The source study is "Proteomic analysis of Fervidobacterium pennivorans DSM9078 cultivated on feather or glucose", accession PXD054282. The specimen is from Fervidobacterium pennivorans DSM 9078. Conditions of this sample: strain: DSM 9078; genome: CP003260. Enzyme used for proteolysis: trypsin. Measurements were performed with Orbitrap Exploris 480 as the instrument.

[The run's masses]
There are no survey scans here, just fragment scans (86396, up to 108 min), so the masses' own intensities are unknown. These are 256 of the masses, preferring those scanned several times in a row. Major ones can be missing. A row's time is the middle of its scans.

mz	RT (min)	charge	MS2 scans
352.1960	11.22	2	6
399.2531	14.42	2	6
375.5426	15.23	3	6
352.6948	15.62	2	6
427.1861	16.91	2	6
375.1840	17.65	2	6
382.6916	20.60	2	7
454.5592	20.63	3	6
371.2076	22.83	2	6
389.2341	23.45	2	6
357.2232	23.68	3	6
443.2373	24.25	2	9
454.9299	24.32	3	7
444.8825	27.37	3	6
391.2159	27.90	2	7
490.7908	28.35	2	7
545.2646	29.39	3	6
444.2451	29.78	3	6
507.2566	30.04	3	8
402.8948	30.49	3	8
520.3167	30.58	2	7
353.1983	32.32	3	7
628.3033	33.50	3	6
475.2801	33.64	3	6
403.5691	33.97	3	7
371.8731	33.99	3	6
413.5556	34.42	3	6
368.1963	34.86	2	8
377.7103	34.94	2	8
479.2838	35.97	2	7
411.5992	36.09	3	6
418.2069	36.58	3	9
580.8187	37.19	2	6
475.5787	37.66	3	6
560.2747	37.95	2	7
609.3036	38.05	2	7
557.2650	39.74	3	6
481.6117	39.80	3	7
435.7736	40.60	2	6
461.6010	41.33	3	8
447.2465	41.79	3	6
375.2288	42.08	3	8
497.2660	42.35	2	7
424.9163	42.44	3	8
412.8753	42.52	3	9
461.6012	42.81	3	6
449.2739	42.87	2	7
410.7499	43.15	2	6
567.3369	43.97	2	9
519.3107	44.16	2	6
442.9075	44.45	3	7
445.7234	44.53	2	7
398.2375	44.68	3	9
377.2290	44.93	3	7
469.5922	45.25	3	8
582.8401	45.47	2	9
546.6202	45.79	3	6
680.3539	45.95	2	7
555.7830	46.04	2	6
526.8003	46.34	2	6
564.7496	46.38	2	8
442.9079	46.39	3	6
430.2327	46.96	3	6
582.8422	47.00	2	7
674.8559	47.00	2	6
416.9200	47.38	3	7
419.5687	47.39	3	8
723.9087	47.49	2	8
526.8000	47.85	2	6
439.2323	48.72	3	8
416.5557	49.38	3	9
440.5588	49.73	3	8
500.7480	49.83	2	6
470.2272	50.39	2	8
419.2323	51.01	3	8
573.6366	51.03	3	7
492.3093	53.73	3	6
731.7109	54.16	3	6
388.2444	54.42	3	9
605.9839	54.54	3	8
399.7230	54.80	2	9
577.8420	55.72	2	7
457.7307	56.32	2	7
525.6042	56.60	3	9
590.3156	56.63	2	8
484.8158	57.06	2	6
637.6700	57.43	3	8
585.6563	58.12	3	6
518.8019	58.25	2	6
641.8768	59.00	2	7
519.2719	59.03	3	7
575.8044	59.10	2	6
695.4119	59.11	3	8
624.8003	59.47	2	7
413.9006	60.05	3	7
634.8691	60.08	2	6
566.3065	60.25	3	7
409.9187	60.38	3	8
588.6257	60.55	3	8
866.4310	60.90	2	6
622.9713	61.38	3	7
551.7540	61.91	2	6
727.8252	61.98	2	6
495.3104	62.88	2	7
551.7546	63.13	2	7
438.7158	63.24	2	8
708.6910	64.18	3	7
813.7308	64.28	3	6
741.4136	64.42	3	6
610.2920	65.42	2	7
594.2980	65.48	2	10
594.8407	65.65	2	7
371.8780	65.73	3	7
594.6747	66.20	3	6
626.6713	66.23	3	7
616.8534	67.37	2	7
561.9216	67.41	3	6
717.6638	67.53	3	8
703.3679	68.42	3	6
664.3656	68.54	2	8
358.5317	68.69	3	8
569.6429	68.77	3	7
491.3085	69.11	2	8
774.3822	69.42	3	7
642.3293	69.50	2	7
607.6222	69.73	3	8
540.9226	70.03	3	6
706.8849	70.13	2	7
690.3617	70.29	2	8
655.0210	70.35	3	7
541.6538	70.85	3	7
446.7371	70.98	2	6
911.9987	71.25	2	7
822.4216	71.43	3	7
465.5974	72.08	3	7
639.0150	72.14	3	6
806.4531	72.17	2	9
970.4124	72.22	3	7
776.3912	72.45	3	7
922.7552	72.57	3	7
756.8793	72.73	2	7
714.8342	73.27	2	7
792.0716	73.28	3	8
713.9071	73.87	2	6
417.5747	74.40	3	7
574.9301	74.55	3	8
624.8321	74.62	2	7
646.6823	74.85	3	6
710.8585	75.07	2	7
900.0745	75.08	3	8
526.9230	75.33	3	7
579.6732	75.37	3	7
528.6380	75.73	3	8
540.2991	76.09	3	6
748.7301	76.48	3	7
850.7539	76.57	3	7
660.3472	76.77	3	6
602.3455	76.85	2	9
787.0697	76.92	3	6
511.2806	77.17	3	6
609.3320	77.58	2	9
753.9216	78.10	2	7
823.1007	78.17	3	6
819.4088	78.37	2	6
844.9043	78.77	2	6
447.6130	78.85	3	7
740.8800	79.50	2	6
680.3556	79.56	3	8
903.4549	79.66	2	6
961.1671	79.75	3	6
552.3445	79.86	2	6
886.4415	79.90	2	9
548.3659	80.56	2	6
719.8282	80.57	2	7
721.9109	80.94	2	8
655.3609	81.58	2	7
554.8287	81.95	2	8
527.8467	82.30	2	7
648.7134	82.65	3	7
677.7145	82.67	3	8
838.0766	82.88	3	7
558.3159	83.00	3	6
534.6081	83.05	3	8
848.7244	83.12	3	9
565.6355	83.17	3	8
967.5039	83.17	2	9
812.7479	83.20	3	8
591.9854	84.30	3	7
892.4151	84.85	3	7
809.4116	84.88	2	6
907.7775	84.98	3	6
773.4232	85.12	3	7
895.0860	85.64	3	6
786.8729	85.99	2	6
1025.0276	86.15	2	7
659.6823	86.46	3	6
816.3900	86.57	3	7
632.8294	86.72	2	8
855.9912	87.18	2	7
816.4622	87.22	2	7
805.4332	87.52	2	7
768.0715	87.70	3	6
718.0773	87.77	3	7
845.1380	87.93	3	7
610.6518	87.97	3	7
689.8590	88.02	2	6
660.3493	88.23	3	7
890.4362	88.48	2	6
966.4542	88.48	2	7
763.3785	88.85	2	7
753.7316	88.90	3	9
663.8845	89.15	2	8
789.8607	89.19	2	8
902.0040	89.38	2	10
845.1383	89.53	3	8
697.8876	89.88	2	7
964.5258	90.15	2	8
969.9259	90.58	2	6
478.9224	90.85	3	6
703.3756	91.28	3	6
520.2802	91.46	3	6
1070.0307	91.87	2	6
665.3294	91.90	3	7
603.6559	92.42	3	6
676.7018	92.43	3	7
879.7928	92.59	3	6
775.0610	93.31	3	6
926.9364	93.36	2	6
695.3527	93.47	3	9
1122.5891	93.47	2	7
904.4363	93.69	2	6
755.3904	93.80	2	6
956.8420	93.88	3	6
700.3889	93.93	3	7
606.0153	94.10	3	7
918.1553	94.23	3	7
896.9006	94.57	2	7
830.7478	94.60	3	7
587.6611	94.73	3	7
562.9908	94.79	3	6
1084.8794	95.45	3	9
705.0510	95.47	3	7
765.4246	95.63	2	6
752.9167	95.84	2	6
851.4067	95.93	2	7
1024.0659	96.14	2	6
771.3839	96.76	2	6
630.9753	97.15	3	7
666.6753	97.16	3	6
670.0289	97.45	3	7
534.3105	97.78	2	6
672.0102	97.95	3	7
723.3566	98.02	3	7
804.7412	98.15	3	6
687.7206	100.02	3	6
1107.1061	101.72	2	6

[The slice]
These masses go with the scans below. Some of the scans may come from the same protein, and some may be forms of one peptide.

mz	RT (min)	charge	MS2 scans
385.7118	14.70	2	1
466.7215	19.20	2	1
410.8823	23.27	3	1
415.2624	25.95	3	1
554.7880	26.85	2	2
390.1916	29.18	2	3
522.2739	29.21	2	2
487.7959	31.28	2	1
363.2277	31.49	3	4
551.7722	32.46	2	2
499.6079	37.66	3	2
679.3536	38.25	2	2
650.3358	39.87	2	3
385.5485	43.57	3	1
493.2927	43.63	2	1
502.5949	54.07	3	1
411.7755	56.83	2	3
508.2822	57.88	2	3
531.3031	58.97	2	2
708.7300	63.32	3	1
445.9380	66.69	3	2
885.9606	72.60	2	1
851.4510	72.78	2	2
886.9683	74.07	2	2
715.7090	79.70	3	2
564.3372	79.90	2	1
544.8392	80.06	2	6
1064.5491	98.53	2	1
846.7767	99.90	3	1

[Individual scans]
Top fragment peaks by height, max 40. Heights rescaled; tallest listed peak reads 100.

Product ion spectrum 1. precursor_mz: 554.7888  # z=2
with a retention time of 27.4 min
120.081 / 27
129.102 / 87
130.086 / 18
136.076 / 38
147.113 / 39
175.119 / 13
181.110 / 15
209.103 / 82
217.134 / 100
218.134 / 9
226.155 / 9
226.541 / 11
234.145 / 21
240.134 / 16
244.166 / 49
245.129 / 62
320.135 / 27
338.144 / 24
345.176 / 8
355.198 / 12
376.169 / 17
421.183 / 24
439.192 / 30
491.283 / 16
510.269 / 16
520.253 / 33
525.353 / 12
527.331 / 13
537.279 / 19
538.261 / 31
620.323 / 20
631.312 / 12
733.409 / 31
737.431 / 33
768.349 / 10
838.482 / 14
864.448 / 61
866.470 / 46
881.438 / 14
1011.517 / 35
Likeliest peptide: PFMIEKESK [very high]
Protein: Cell division protein FtsZ (ftsZ, H9UAH5)
Peak identities:
  147.113 y1
  234.145 y2
  491.283 y4
  620.323 y5
  733.409 y6
  864.448 y7
  1011.517 y8
  245.129 b2
  376.169 b3
  129.102 y1-H2O
  130.086 y1-NH3
  345.176 y3-H2O
  217.134 a2
  120.081 imm(F)

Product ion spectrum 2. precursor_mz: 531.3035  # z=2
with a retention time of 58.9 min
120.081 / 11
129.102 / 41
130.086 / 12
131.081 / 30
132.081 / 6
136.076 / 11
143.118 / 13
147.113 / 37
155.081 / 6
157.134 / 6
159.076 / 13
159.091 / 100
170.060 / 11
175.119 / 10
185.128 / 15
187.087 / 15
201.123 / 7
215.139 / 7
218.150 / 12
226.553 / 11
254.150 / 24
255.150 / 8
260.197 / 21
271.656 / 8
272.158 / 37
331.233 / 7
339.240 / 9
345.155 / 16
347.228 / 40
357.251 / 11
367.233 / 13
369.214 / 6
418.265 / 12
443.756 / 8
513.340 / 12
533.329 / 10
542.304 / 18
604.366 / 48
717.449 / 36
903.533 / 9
Likeliest peptide: SAWIATTLAK [very high]
Protein: AICAR transformylase/IMP cyclohydrolase PurH (Ferpe_1967, H9UES2)
Peak identities:
  147.113 y1
  218.150 y2
  331.233 y3
  533.329 y5
  604.366 y6
  717.449 y7
  903.533 y8
  159.076 b2
  345.155 b3
  129.102 y1-H2O
  130.086 y1-NH3
  201.123 y2-NH3
  443.756 y8-NH3 2+
  131.081 a2
  157.134 int. IA-CO
  185.128 int. IA
  215.139 int. TL
  159.091 imm(W)

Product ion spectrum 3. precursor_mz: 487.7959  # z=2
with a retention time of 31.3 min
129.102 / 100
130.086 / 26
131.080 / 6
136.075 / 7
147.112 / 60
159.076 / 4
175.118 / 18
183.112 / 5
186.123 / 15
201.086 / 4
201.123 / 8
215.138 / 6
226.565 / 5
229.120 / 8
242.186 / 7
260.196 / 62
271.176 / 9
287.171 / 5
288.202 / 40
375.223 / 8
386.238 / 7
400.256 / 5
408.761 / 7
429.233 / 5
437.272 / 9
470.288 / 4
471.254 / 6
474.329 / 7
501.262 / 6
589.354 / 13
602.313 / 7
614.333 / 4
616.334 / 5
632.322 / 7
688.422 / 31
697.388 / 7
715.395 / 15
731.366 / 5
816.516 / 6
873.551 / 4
Likeliest peptide: TGKVDTLIK [very high]
Protein: Cell division protein FtsZ (ftsZ, H9UAH5)
Peak identities:
  147.112 y1
  260.196 y2
  474.329 y4
  589.354 y5
  688.422 y6
  816.516 y7
  408.761 y7 2+
  437.272 y8 2+
  159.076 b2
  287.171 b3
  386.238 b4
  501.262 b5
  602.313 b6
  715.395 b7
  129.102 y1-H2O
  130.086 y1-NH3
  242.186 y2-H2O
  697.388 b7-H2O
  131.080 a2
  186.123 int. GK
  215.138 int. TL
  429.233 int. VDTL

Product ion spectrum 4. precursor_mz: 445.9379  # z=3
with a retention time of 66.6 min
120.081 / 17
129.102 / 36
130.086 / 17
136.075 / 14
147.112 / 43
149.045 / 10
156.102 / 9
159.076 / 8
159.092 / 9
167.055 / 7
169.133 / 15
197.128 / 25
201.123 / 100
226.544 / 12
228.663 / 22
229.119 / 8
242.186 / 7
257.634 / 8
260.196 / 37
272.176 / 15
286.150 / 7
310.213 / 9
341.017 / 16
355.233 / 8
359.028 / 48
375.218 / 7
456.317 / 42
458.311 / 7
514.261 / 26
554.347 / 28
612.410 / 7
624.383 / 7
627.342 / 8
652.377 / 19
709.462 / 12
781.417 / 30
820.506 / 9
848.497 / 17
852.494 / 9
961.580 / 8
Likeliest peptide: DIERIPGVPVLK [very high]
Protein: Cell division protein FtsZ (ftsZ, H9UAH5)
Peak identities:
  147.112 y1
  260.196 y2
  456.317 y4
  228.663 y4 2+
  612.410 y6
  709.462 y7
  355.233 y7 2+
  554.347 y10 2+
  229.119 b2
  514.261 b4
  257.634 b4 2+
  627.342 b5
  781.417 b7
  129.102 y1-H2O
  130.086 y1-NH3
  242.186 y2-H2O
  201.123 a2
  169.133 int. VP-CO
  197.128 int. VP
  286.150 int. ER
  310.213 int. PVL

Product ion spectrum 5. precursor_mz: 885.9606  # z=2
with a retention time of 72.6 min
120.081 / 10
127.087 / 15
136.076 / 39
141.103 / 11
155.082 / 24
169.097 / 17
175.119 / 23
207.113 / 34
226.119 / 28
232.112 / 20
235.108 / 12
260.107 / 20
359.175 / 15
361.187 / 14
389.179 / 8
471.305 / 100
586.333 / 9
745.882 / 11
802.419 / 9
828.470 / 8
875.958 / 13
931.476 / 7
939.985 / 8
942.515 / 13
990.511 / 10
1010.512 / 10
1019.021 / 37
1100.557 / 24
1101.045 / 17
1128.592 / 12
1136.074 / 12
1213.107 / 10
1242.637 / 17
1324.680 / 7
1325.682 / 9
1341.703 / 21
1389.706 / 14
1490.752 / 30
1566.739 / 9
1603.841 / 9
Likeliest peptide: C(cam)VVAPLGSIRDEEVLN [low]
Protein: AICAR transformylase/IMP cyclohydrolase PurH (Ferpe_1967, H9UES2), if the peptide is right
Peak identities:
  1341.703 y12
  260.107 b2
  359.175 b3
  1324.680 y12-NH3
  232.112 a2
  1325.682 y12-NH3 iso1

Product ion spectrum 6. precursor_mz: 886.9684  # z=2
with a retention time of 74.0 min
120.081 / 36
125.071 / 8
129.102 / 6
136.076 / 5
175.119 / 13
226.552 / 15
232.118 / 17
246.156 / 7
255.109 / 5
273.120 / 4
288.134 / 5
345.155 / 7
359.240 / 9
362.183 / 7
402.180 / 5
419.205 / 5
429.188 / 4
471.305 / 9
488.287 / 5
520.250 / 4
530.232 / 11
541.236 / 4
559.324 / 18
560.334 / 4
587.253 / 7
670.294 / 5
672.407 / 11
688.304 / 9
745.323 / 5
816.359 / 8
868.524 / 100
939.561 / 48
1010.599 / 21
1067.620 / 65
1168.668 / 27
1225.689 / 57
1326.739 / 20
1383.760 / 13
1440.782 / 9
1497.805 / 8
Likeliest peptide: AGFGGGTGTGAAPVIAEIAR [very high]
Protein: Cell division protein FtsZ (ftsZ, H9UAH5)
Peak identities:
  175.119 y1
  246.156 y2
  359.240 y3
  488.287 y4
  559.324 y5
  672.407 y6
  868.524 y8
  939.561 y9
  1010.599 y10
  1067.620 y11
  1168.668 y12
  1225.689 y13
  1326.739 y14
  1383.760 y15
  1440.782 y16
  1497.805 y17
  429.188 b6-H2O
  530.232 b7-H2O
  587.253 b8-H2O
  688.304 b9-H2O
  745.323 b10-H2O
  816.359 b11-H2O
  273.120 int. GGGT
  120.081 imm(F)

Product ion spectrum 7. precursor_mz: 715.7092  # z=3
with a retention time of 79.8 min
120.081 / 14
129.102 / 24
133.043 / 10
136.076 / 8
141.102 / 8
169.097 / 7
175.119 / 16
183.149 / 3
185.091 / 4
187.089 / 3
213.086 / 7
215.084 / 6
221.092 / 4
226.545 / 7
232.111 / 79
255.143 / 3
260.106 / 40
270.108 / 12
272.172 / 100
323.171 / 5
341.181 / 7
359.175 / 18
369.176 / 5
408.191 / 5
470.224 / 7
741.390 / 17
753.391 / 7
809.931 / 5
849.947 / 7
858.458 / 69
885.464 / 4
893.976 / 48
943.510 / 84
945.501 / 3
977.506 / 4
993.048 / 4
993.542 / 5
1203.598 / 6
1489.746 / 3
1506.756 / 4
Likeliest peptide: C(cam)VVAPLGSIRDEEVLNFAR [high]
Protein: AICAR transformylase/IMP cyclohydrolase PurH (Ferpe_1967, H9UES2)
Peak identities:
  175.119 y1
  977.506 y8
  753.391 y13 2+
  809.931 y14 2+
  858.458 y15 2+
  893.976 y16 2+
  943.510 y17 2+
  993.048 y18 2+
  260.106 b2
  359.175 b3
  849.947 y15-NH3 2+
  885.464 y16-NH3 2+
  133.043 a1
  232.111 a2
  141.102 int. AP-CO
  169.097 int. AP
  120.081 imm(F)
  993.542 y18 2+ iso1

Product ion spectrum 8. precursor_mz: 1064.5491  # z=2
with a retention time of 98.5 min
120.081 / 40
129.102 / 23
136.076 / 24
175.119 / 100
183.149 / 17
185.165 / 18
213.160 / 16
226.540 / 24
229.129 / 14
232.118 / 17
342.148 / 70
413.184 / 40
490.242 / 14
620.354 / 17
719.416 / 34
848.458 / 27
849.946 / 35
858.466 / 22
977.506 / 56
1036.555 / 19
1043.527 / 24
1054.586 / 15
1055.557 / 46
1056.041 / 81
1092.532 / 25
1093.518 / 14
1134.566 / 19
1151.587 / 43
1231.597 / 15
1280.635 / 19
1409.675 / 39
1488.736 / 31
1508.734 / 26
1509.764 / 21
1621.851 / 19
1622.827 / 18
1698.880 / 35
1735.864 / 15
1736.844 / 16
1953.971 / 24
Against scan 7, this peptide measures about 17.02 Da lighter. The peaks in common include that scan's y1, y8 and y15 2+. Shifted by that mass: scan 7's b3 to 342.148.
Likeliest peptide: C(pyrocam)VVAPLGSIRDEEVLNFAR [moderate]
Protein: AICAR transformylase/IMP cyclohydrolase PurH (Ferpe_1967, H9UES2), if the peptide is right
Peak identities:
  175.119 y1
  620.354 y5
  719.416 y6
  848.458 y7
  977.506 y8
  1092.532 y9
  858.466 y15 2+
  342.148 b3
  413.184 b4
  1036.555 b10
  1151.587 b11
  1280.635 b12
  1409.675 b13
  1508.734 b14
  1621.851 b15
  1735.864 b16
  1953.971 b18
  229.129 y2-NH3
  490.242 y4-NH3
  1231.597 y10-NH3
  1488.736 y13-NH3
  1698.880 y15-NH3
  849.946 y15-NH3 2+
  1134.566 b11-NH3
  1055.557 parent-H2O 2+
  1056.041 parent-NH3 2+
  185.165 int. VL-CO
  213.160 int. VL
  120.081 imm(F)

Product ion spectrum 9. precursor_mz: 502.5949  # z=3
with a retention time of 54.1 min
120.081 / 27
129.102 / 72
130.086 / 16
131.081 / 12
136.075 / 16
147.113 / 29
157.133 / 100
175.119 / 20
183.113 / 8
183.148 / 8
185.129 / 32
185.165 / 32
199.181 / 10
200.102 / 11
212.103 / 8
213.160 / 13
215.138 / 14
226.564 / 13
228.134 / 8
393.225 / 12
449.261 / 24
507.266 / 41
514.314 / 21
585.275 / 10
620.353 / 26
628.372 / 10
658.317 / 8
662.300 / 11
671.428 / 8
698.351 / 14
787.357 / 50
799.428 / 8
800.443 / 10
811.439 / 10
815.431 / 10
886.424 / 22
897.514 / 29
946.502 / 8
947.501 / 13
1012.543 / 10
Likeliest peptide: GSIRDEEVLNFAR [very high]
Protein: AICAR transformylase/IMP cyclohydrolase PurH (Ferpe_1967, H9UES2)
Peak identities:
  175.119 y1
  393.225 y3
  507.266 y4
  620.353 y5
  658.317 b6
  787.357 b7
  886.424 b8
  120.081 imm(F)

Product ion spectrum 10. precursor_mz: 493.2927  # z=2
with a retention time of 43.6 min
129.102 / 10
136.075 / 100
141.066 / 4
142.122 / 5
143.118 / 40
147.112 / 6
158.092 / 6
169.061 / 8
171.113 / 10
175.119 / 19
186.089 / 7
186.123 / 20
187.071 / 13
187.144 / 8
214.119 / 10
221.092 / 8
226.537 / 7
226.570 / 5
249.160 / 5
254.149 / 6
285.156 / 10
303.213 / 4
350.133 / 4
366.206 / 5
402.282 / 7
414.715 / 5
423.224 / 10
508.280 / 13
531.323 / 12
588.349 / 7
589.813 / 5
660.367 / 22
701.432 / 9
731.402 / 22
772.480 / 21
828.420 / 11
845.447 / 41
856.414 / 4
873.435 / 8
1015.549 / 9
Likeliest peptide: NVALEGVKR [very high]
Protein: Cell division protein FtsZ (ftsZ, H9UAH5)
Peak identities:
  175.119 y1
  303.213 y2
  402.282 y3
  588.349 y5
  701.432 y6
  214.119 b2
  285.156 b3
  158.092 y1-NH3
  186.123 a2

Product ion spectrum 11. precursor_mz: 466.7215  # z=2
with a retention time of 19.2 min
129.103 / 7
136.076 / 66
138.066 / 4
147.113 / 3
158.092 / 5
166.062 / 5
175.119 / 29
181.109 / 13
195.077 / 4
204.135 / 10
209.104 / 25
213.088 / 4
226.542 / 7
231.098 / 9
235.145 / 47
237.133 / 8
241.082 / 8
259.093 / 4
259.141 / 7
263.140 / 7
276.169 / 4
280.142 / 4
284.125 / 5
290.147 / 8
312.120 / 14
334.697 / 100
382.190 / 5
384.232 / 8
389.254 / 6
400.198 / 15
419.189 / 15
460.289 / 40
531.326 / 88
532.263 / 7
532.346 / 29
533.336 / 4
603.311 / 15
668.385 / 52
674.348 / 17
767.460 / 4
Likeliest peptide: EEAALEDR [very high]
Protein: Cell division protein FtsZ (ftsZ, H9UAH5)
Peak identities:
  175.119 y1
  290.147 y2
  419.189 y3
  603.311 y5
  674.348 y6
  259.093 b2
  158.092 y1-NH3
  241.082 b2-H2O
  312.120 b3-H2O
  231.098 a2

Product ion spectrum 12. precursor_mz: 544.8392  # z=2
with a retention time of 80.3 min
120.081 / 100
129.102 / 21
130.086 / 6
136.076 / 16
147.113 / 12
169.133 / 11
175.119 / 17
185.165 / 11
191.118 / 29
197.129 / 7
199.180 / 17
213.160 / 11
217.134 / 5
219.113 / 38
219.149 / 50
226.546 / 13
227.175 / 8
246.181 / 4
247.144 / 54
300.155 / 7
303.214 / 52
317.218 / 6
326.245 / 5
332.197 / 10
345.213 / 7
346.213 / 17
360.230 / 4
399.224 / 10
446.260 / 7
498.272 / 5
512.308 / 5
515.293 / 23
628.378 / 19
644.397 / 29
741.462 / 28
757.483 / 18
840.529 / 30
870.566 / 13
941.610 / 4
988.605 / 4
Likeliest peptide: FALIVVEAVK [very high]
Protein: AICAR transformylase/IMP cyclohydrolase PurH (Ferpe_1967, H9UES2)
Peak identities:
  147.113 y1
  246.181 y2
  317.218 y3
  446.260 y4
  644.397 y6
  757.483 y7
  870.566 y8
  941.610 y9
  219.113 b2
  332.197 b3
  129.102 y1-H2O
  130.086 y1-NH3
  191.118 a2
  300.155 int. VEA
  326.245 int. LIV
  399.224 int. VVEA
  120.081 imm(F)

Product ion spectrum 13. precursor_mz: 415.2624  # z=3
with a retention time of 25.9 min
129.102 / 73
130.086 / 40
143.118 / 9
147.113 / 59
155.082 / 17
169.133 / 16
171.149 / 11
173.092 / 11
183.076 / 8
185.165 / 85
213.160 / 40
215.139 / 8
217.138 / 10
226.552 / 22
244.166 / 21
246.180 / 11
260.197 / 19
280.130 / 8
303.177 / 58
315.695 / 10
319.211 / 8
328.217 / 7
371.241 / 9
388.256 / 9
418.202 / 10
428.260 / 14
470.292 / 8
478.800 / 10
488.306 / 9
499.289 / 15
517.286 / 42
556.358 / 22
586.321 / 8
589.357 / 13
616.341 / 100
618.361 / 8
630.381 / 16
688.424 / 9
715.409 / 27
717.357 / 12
Against scan 3, this peptide measures about 269.19 Da heavier. Recurring here: that scan's y1, y2, y5 and y6. Moved by the same mass: that scan's b2 to 428.260 (b4 here), b3 to 556.358 (b5 here).
Likeliest peptide: RITGKVDTLIK [very high]
Protein: Cell division protein FtsZ (ftsZ, H9UAH5)
Peak identities:
  147.113 y1
  260.197 y2
  589.357 y5
  688.424 y6
  371.241 b3
  428.260 b4
  556.358 b5
  328.217 b6 2+
  129.102 y1-H2O
  130.086 y1-NH3
  319.211 b6-H2O 2+

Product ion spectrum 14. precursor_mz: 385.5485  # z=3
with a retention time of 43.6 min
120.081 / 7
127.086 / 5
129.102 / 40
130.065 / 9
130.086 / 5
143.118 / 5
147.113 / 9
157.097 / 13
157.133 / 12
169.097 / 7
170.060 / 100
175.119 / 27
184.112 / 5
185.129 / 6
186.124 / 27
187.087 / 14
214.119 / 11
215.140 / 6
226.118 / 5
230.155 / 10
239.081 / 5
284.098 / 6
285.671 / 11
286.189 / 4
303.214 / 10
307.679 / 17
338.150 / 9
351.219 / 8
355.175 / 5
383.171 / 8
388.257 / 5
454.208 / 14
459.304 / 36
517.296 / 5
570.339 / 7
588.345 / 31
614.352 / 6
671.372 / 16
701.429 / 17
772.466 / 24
Compared with scan 10, the neutral mass is about 169.05 Da heavier. Shared peaks include scan 10's y1, y2, y5 and y6. Moved by the same mass: that scan's b2 to 383.171 (b3 here), b3 to 454.208 (b4 here).
Likeliest peptide: WN(-nh3)VALEGVKR [moderate]
Protein: Cell division protein FtsZ (ftsZ, H9UAH5), if the peptide is right
Peak identities:
  175.119 y1
  303.214 y2
  459.304 y4
  230.155 y4 2+
  588.345 y5
  701.429 y6
  351.219 y6 2+
  772.466 y7
  383.171 b3
  454.208 b4
  286.189 y2-NH3
  570.339 y5-H2O
  285.671 y5-H2O 2+
  355.175 a3

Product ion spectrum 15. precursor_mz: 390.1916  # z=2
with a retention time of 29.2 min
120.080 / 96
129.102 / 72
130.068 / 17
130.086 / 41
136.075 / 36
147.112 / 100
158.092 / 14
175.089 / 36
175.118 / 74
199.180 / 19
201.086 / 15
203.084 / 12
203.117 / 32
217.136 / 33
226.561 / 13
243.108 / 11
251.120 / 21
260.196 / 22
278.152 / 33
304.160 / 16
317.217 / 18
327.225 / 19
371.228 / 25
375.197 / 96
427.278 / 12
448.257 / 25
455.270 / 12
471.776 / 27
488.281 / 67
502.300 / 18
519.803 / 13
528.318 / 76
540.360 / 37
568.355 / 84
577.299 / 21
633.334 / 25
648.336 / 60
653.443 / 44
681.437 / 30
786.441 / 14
Likeliest peptide: MAEMGLK [very high]
Protein: Cell division protein FtsZ (ftsZ, H9UAH5)
Peak identities:
  147.112 y1
  260.196 y2
  317.217 y3
  448.257 y4
  577.299 y5
  648.336 y6
  203.084 b2
  129.102 y1-H2O
  130.086 y1-NH3
  175.089 a2
Probably mixed in: IIRGQILAER, 3+, precursor 390.24. Ions: y1 175.118, y2 304.160, y3 375.197, y4 488.281, b5 568.355, b6 681.437, y7 786.441

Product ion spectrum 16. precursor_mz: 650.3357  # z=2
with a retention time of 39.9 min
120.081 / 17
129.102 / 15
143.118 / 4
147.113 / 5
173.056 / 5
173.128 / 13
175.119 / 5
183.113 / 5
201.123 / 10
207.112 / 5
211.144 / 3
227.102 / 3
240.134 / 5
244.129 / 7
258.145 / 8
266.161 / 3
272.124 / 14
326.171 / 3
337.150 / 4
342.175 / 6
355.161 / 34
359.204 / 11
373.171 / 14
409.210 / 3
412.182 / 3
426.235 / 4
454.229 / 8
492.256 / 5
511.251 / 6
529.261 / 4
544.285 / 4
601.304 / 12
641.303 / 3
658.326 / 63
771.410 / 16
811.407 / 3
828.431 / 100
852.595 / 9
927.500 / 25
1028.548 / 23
Likeliest peptide: DGVTVGIGGGQPSR [very high]
Protein: AICAR transformylase/IMP cyclohydrolase PurH (Ferpe_1967, H9UES2)
Peak identities:
  175.119 y1
  359.204 y3
  544.285 y5
  601.304 y6
  658.326 y7
  771.410 y8
  828.431 y9
  927.500 y10
  1028.548 y11
  173.056 b2
  272.124 b3
  373.171 b4
  529.261 b6
  342.175 y3-NH3
  641.303 y7-NH3
  811.407 y9-NH3
  355.161 b4-H2O
  454.229 b5-H2O
  511.251 b6-H2O
  244.129 a3
  173.128 int. VT-CO
  183.113 int. VT-H2O
  201.123 int. VT
  240.134 int. GVT-H2O
  258.145 int. GVT

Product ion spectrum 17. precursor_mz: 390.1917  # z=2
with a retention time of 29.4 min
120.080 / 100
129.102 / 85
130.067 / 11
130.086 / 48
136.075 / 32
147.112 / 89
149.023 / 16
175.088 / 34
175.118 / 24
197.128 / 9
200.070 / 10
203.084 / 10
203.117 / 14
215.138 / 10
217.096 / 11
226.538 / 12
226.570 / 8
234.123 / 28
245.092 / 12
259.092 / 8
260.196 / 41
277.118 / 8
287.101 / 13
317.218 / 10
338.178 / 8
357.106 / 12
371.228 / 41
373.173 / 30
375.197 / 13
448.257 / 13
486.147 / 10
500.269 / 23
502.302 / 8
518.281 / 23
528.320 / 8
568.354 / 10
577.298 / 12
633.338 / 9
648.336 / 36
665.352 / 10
The same precursor as scan 15 and at about the same time. Recurring here: that scan's b2, y1, y2, y3, y4, y5 and y6.
Likeliest peptide: MAEMGLK [very high]
Protein: Cell division protein FtsZ (ftsZ, H9UAH5)
Peak identities:
  147.112 y1
  260.196 y2
  317.218 y3
  448.257 y4
  577.298 y5
  648.336 y6
  203.084 b2
  129.102 y1-H2O
  130.086 y1-NH3
  175.088 a2

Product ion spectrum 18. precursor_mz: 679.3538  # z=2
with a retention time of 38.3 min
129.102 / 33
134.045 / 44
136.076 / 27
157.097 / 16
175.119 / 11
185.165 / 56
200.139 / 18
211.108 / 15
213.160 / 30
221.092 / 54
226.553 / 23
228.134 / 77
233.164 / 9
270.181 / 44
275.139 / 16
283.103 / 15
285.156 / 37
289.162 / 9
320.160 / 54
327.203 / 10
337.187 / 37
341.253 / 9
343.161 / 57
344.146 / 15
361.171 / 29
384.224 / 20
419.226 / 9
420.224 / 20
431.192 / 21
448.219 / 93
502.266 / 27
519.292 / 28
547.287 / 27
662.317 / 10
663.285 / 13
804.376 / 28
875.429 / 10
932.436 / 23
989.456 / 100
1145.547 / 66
Likeliest peptide: VIGVGGAGC(cam)NAINR [very high]
Protein: Cell division protein FtsZ (ftsZ, H9UAH5)
Peak identities:
  175.119 y1
  289.162 y2
  804.376 y7
  932.436 y9
  989.456 y10
  1145.547 y12
  213.160 b2
  270.181 b3
  185.165 a2
  285.156 int. VGGA
  327.203 int. IGVG

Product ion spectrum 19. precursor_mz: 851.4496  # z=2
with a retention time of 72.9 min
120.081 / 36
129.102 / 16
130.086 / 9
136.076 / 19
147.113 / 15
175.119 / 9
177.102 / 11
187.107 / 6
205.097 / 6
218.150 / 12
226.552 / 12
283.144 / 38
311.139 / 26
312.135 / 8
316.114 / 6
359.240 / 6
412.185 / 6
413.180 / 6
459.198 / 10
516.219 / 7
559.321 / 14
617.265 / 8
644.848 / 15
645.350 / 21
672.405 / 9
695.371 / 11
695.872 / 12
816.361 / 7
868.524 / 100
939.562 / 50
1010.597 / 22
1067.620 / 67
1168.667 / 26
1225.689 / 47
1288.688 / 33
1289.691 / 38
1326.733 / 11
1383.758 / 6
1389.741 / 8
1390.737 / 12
Compared with scan 6, this peptide measures about 71.04 Da lighter. Recurring here: that scan's y8, y9, y10, y11, y12, y13, y14 and y15.
Likeliest peptide: GFGGGTGTGAAPVIAEIAR [very high]
Protein: Cell division protein FtsZ (ftsZ, H9UAH5)
Peak identities:
  175.119 y1
  359.240 y3
  559.321 y5
  672.405 y6
  868.524 y8
  939.562 y9
  1010.597 y10
  1067.620 y11
  1168.667 y12
  1225.689 y13
  1326.733 y14
  1383.758 y15
  205.097 b2
  459.198 b6-H2O
  516.219 b7-H2O
  617.265 b8-H2O
  816.361 b11-H2O
  177.102 a2
  120.081 imm(F)

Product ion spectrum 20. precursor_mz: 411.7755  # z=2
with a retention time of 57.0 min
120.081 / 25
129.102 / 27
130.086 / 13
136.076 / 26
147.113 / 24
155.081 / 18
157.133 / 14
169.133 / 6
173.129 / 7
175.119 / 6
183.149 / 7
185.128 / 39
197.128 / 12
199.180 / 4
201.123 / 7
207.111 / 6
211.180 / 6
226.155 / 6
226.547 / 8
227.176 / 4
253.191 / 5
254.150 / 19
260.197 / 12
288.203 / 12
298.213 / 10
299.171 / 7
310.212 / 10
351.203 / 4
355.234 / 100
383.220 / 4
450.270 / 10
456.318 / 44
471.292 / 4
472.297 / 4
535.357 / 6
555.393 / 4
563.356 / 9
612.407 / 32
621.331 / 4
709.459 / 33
Against scan 4, this peptide measures about 513.26 Da lighter. Recurring here: scan 4's y1, y2, y4, y6, y7 and y7 2+.
Likeliest peptide: IPGVPVLK [very high]
Protein: Cell division protein FtsZ (ftsZ, H9UAH5)
Peak identities:
  147.113 y1
  260.197 y2
  456.318 y4
  612.407 y6
  709.459 y7
  355.234 y7 2+
  563.356 b6
  129.102 y1-H2O
  130.086 y1-NH3
  183.149 a2
  535.357 a6
  155.081 int. PG
  169.133 int. VP-CO
  197.128 int. VP
  254.150 int. PGV
  310.212 int. PVL
  351.203 int. PGVP
  450.270 int. PGVPV

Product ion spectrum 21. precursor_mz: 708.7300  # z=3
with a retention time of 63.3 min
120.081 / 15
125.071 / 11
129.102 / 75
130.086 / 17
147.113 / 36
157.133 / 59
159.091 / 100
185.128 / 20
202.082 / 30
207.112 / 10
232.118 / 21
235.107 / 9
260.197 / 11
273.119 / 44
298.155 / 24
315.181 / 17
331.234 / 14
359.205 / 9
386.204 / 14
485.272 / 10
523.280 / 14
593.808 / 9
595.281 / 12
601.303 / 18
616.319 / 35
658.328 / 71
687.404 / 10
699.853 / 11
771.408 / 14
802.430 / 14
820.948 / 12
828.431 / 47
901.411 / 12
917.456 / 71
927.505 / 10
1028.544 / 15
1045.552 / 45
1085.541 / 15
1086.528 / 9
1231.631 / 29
Compared with scan 16, this peptide measures about 824.51 Da heavier. Recurring here: scan 16's y3, y6, y7, y8, y9, y10 and y11.
Likeliest peptide: SNAIVIVKDGVTVGIGGGQPSR [very high]
Protein: AICAR transformylase/IMP cyclohydrolase PurH (Ferpe_1967, H9UES2)
Peak identities:
  359.205 y3
  601.303 y6
  658.328 y7
  771.408 y8
  828.431 y9
  927.505 y10
  1028.544 y11
  202.082 b2
  273.119 b3
  386.204 b4
  485.272 b5

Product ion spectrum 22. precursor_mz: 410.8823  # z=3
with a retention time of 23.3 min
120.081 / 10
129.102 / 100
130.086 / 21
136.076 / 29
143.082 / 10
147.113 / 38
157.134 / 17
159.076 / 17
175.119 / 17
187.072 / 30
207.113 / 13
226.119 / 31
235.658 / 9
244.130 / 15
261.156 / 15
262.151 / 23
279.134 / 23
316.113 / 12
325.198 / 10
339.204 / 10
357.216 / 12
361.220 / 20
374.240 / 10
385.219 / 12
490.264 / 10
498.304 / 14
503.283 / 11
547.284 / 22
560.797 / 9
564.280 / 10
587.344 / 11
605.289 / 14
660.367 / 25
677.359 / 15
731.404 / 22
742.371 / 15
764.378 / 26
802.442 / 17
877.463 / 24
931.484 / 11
Likeliest peptide: IGEEAALEDRK [very high]
Protein: Cell division protein FtsZ (ftsZ, H9UAH5)
Peak identities:
  147.113 y1
  547.284 y4
  660.367 y5
  731.404 y6
  802.442 y7
  931.484 y8
  129.102 y1-H2O
  130.086 y1-NH3
  316.113 int. GEE

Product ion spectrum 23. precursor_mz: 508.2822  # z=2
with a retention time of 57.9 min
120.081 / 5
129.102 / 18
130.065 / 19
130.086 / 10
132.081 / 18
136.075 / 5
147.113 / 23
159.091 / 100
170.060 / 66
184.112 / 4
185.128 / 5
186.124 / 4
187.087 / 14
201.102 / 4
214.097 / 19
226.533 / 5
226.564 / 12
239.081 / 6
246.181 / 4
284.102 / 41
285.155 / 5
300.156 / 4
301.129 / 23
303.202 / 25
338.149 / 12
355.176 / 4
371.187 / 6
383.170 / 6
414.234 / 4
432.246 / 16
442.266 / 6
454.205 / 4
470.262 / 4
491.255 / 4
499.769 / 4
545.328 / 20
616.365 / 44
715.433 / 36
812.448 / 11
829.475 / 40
Likeliest peptide: WNVALEGVK [very high]
Protein: Cell division protein FtsZ (ftsZ, H9UAH5)
Peak identities:
  147.113 y1
  246.181 y2
  303.202 y3
  432.246 y4
  545.328 y5
  616.365 y6
  715.433 y7
  829.475 y8
  301.129 b2
  129.102 y1-H2O
  130.086 y1-NH3
  414.234 y4-H2O
  812.448 y8-NH3
  284.102 b2-NH3
  383.170 b3-NH3
  454.205 b4-NH3
  499.769 parent-NH3 2+
  185.128 int. AL
  285.155 int. NVA
  300.156 int. LEG
  159.091 imm(W)

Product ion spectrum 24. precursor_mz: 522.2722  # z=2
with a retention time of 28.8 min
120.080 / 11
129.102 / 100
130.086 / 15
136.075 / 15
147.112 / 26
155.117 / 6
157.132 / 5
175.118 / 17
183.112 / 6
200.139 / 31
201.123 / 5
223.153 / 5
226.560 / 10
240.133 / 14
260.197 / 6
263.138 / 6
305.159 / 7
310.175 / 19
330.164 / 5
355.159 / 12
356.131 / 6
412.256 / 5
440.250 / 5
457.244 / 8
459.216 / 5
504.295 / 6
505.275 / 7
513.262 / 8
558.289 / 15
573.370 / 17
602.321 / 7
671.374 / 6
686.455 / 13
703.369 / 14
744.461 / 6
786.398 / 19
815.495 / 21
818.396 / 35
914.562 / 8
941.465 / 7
Likeliest peptide: EKDITFYK [very high]
Protein: AICAR transformylase/IMP cyclohydrolase PurH (Ferpe_1967, H9UES2)
Peak identities:
  147.112 y1
  310.175 y2
  457.244 y3
  558.289 y4
  671.374 y5
  786.398 y6
  129.102 y1-H2O
  130.086 y1-NH3
  240.133 b2-H2O
  355.159 b3-H2O
  513.262 parent-H2O 2+
  330.164 int. DIT
  120.080 imm(F)
  136.075 imm(Y)

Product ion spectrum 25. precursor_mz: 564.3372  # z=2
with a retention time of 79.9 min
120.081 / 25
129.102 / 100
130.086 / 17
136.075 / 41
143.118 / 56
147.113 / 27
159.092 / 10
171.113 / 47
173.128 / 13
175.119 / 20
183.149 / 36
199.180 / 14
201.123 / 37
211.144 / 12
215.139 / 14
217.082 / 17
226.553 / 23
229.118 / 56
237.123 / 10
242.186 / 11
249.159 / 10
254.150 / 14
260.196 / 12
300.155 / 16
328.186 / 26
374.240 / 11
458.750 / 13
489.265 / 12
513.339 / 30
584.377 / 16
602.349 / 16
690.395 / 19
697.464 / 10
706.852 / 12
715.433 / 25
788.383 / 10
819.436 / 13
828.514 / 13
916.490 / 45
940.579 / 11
Likeliest peptide: GLEILIDAGVK [very high]
Protein: AICAR transformylase/IMP cyclohydrolase PurH (Ferpe_1967, H9UES2)
Peak identities:
  147.113 y1
  374.240 y4
  489.265 y5
  602.349 y6
  715.433 y7
  828.514 y8
  171.113 b2
  300.155 b3
  129.102 y1-H2O
  130.086 y1-NH3
  143.118 a2

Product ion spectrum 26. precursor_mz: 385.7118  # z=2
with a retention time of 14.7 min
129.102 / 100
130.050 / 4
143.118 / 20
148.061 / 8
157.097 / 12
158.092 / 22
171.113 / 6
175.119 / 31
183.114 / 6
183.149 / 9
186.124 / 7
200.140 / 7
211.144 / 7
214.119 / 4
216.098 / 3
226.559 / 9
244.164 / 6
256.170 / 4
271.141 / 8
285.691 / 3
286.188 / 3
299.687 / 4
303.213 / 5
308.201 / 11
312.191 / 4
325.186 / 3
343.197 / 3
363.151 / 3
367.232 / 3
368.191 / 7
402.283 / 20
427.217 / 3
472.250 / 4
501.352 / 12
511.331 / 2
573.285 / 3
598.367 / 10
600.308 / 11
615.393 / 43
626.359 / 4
Likeliest peptide: GLGAGGNPK [high]
Protein: Cell division protein FtsZ (ftsZ, H9UAH5)
Peak identities:
  244.164 y2
  472.250 y5
  600.308 y7
  171.113 b2
  129.102 y1-H2O
  143.118 a2
  200.140 a3
Probably mixed in: GVNVVKR, 2+, precursor 386.25. Ions: b2 157.097, y1 175.119, b3 271.141, y2 303.213, y3 402.283, y4 501.352, y5 615.393

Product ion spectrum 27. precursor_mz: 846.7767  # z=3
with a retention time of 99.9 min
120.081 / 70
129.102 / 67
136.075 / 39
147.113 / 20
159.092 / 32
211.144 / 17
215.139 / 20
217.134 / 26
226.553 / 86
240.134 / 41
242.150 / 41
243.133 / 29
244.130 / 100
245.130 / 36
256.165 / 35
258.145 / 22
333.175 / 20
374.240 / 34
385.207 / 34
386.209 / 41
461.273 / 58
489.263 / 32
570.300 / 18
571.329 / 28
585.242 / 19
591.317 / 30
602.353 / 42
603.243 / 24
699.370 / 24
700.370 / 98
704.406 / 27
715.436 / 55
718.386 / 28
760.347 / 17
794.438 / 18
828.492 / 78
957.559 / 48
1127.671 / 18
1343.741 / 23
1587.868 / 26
Relative to scan 25, the neutral mass is about 1410.65 Da heavier. The peaks in common include scan 25's y1, y4, y5, y6 and y7.
Likeliest peptide: GAIAASDAFFPFTDGLEILIDAGVK [high]
Protein: AICAR transformylase/IMP cyclohydrolase PurH (Ferpe_1967, H9UES2)
Peak identities:
  147.113 y1
  374.240 y4
  489.263 y5
  602.353 y6
  715.436 y7
  957.559 y9
  1127.671 y11
  1343.741 y13
  1587.868 y15
  794.438 y15 2+
  242.150 b3
  129.102 y1-H2O
  256.165 int. AIA
  120.081 imm(F)

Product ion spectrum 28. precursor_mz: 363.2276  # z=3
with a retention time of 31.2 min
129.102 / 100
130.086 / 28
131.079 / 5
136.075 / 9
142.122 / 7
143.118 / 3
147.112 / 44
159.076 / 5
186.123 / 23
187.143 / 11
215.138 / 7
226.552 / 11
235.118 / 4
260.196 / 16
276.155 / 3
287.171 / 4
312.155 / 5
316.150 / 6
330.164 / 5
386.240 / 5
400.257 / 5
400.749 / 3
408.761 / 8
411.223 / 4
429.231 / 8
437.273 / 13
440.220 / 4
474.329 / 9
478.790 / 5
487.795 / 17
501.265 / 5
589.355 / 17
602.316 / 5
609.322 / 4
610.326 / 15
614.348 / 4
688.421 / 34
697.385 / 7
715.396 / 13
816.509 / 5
Against scan 3, the neutral mass is about 113.08 Da heavier. The peaks in common include that scan's y1, y2, y4, y5, y6, y7, y7 2+ and y8 2+. Moved by the same mass: that scan's b3 to 400.257 (b4 here), b5 to 614.348 (b6 here), b6 to 715.396 (b7 here).
Likeliest peptide: ITGKVDTLIK [very high]
Protein: Cell division protein FtsZ (ftsZ, H9UAH5)
Peak identities:
  147.112 y1
  260.196 y2
  187.143 y3 2+
  474.329 y4
  589.355 y5
  688.421 y6
  816.509 y7
  408.761 y7 2+
  437.273 y8 2+
  487.795 y9 2+
  215.138 b2
  400.257 b4
  614.348 b6
  715.396 b7
  129.102 y1-H2O
  130.086 y1-NH3
  478.790 y9-H2O 2+
  697.385 b7-H2O
  131.079 int. TG-CO
  159.076 int. TG
  186.123 int. GK
  287.171 int. TGK
  312.155 int. DTL-H2O
  316.150 int. VDT
  330.164 int. DTL
  386.240 int. TGKV
  429.231 int. VDTL

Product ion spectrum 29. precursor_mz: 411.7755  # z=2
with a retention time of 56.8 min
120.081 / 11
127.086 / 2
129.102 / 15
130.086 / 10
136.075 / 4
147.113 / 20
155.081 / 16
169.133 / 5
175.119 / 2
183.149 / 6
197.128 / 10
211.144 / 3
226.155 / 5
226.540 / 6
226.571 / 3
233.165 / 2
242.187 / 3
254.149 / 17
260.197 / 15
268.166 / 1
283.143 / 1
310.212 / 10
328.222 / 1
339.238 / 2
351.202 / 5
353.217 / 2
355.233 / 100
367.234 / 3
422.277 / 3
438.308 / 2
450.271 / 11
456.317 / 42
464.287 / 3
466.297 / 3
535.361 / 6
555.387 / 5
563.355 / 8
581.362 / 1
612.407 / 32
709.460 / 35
The same precursor as scan 20 and at about the same time. Shared peaks include that scan's b6, y1, y2, y4, y6, y7 and y7 2+.
Likeliest peptide: IPGVPVLK [very high]
Protein: Cell division protein FtsZ (ftsZ, H9UAH5)
Peak identities:
  147.113 y1
  260.197 y2
  456.317 y4
  555.387 y5
  612.407 y6
  709.460 y7
  355.233 y7 2+
  211.144 b2
  268.166 b3
  367.234 b4
  464.287 b5
  563.355 b6
  129.102 y1-H2O
  130.086 y1-NH3
  242.187 y2-H2O
  438.308 y4-H2O
  183.149 a2
  339.238 a4
  535.361 a6
  127.086 int. PG-CO
  155.081 int. PG
  169.133 int. VP-CO
  197.128 int. VP
  254.149 int. PGV
  310.212 int. PVL
  351.202 int. PGVP
  353.217 int. GVPV
  450.271 int. PGVPV

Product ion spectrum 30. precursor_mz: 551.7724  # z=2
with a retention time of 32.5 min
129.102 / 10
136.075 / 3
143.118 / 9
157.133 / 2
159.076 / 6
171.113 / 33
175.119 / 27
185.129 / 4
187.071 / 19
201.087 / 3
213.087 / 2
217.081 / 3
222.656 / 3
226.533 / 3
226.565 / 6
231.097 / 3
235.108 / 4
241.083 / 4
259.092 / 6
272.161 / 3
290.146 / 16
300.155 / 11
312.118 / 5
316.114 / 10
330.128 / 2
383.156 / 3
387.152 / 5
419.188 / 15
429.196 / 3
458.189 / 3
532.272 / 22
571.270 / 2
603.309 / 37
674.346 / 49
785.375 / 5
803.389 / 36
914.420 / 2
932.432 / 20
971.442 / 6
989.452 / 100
Against scan 22, this peptide measures about 128.09 Da lighter. Moved by the same mass: that scan's y4 to 419.188 (y3 here), y5 to 532.272 (y4 here), y6 to 603.309 (y5 here), y7 to 674.346 (y6 here), y8 to 803.389 (y7 here).
Likeliest peptide: IGEEAALEDR [very high]
Protein: Cell division protein FtsZ (ftsZ, H9UAH5)
Peak identities:
  175.119 y1
  290.146 y2
  419.188 y3
  532.272 y4
  603.309 y5
  674.346 y6
  803.389 y7
  932.432 y8
  989.452 y9
  171.113 b2
  300.155 b3
  429.196 b4
  571.270 b6
  785.375 y7-H2O
  914.420 y8-H2O
  971.442 y9-H2O
  143.118 a2
  272.161 a3
  157.133 int. AL-CO
  159.076 int. GE-CO
  185.129 int. AL
  187.071 int. GE
  201.087 int. EA
  231.097 int. EE-CO
  241.083 int. EE-H2O
  259.092 int. EE
  312.118 int. EEA-H2O
  316.114 int. GEE
  330.128 int. EEA
  387.152 int. GEEA

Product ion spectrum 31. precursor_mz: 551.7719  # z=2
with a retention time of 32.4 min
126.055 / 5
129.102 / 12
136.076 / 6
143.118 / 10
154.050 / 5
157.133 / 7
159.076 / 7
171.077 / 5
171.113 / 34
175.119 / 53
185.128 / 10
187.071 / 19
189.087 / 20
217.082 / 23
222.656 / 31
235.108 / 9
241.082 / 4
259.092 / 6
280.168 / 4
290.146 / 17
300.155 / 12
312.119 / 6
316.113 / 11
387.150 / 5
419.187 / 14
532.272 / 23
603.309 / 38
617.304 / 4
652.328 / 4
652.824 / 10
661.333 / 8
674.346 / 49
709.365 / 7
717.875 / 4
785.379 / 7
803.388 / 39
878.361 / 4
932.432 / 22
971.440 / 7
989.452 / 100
The same precursor as scan 30 and at about the same time. The peaks in common include that scan's y2, y3, y4, y5, y6, y7, y8 and y9.
Likeliest peptide: IGEEAALEDR [very high]
Protein: Cell division protein FtsZ (ftsZ, H9UAH5)
Peak identities:
  175.119 y1
  290.146 y2
  419.187 y3
  532.272 y4
  603.309 y5
  674.346 y6
  803.388 y7
  932.432 y8
  989.452 y9
  171.113 b2
  300.155 b3
  785.379 y7-H2O
  971.440 y9-H2O
  143.118 a2
  157.133 int. AL-CO
  159.076 int. GE-CO
  185.128 int. AL
  187.071 int. GE
  241.082 int. EE-H2O
  259.092 int. EE
  316.113 int. GEE
  387.150 int. GEEA

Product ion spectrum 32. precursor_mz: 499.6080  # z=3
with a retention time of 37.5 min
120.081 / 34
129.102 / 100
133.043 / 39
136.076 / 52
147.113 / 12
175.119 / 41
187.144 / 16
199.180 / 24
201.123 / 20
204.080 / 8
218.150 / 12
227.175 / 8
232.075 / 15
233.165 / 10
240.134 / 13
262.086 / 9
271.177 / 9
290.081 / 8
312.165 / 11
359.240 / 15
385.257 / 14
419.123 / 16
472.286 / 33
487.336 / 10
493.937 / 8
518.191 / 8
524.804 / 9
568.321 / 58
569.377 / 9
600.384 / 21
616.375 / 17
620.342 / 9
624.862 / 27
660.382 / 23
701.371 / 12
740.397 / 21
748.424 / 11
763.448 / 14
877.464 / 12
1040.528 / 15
Likeliest peptide: EKDITFYKSPIR [very high]
Protein: AICAR transformylase/IMP cyclohydrolase PurH (Ferpe_1967, H9UES2)
Peak identities:
  175.119 y1
  385.257 y3
  472.286 y4
  600.384 y5
  763.448 y6
  620.342 y10 2+
  271.177 y2-NH3
  240.134 b2-H2O
  493.937 parent-NH3 3+
  120.081 imm(F)
  136.076 imm(Y)

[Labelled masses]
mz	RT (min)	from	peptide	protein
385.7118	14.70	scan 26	GLGAGGNPK	ftsZ
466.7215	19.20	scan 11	EEAALEDR	ftsZ
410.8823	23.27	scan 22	IGEEAALEDRK	ftsZ
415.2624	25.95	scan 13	RITGKVDTLIK	ftsZ
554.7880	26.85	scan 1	PFMIEKESK	ftsZ
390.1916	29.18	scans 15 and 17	MAEMGLK	ftsZ
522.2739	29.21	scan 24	EKDITFYK	AICAR transformylase/IMP cyclohydrolase PurH (H9UES2)
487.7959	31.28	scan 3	TGKVDTLIK	ftsZ
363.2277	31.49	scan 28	ITGKVDTLIK	ftsZ
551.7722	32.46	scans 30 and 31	IGEEAALEDR	ftsZ
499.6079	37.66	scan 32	EKDITFYKSPIR	AICAR transformylase/IMP cyclohydrolase PurH (H9UES2)
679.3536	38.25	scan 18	VIGVGGAGC(cam)NAINR	ftsZ
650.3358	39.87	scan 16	DGVTVGIGGGQPSR	AICAR transformylase/IMP cyclohydrolase PurH (H9UES2)
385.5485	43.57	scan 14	WN(-nh3)VALEGVKR (uncertain)	ftsZ, if the peptide is right
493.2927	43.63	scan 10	NVALEGVKR	ftsZ
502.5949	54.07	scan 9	GSIRDEEVLNFAR	AICAR transformylase/IMP cyclohydrolase PurH (H9UES2)
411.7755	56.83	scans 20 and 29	IPGVPVLK	ftsZ
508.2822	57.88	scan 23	WNVALEGVK	ftsZ
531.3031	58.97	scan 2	SAWIATTLAK	AICAR transformylase/IMP cyclohydrolase PurH (H9UES2)
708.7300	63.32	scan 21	SNAIVIVKDGVTVGIGGGQPSR	AICAR transformylase/IMP cyclohydrolase PurH (H9UES2)
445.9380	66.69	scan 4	DIERIPGVPVLK	ftsZ
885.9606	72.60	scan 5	C(cam)VVAPLGSIRDEEVLN (uncertain)	AICAR transformylase/IMP cyclohydrolase PurH (H9UES2), if the peptide is right
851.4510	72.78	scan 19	GFGGGTGTGAAPVIAEIAR	ftsZ
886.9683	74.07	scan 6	AGFGGGTGTGAAPVIAEIAR	ftsZ
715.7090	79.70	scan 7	C(cam)VVAPLGSIRDEEVLNFAR	AICAR transformylase/IMP cyclohydrolase PurH (H9UES2)
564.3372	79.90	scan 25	GLEILIDAGVK	AICAR transformylase/IMP cyclohydrolase PurH (H9UES2)
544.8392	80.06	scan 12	FALIVVEAVK	AICAR transformylase/IMP cyclohydrolase PurH (H9UES2)
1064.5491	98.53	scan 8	C(pyrocam)VVAPLGSIRDEEVLNFAR (uncertain)	AICAR transformylase/IMP cyclohydrolase PurH (H9UES2), if the peptide is right
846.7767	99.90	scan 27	GAIAASDAFFPFTDGLEILIDAGVK	AICAR transformylase/IMP cyclohydrolase PurH (H9UES2)

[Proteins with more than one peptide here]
- Scans 1, 3, 4, 6, 10, 11, 13, 15, 17, 18, 19, 20, 22, 23, 26, 28, 29, 30 and 31: 16 peptides of Cell division protein FtsZ (ftsZ, H9UAH5). These scans cover residues 2-10, 13-45, 77-96, 112-131 and 153-172 of its 353 residues. Scan 14 may belong here too.
- Scans 2, 7, 9, 12, 16, 21, 24, 25, 27 and 32: 10 peptides of AICAR transformylase/IMP cyclohydrolase PurH (Ferpe_1967, H9UES2). These scans cover residues 200-231, 234-243 and 248-303 of its 307 residues. Scans 5 and 8 may belong here too.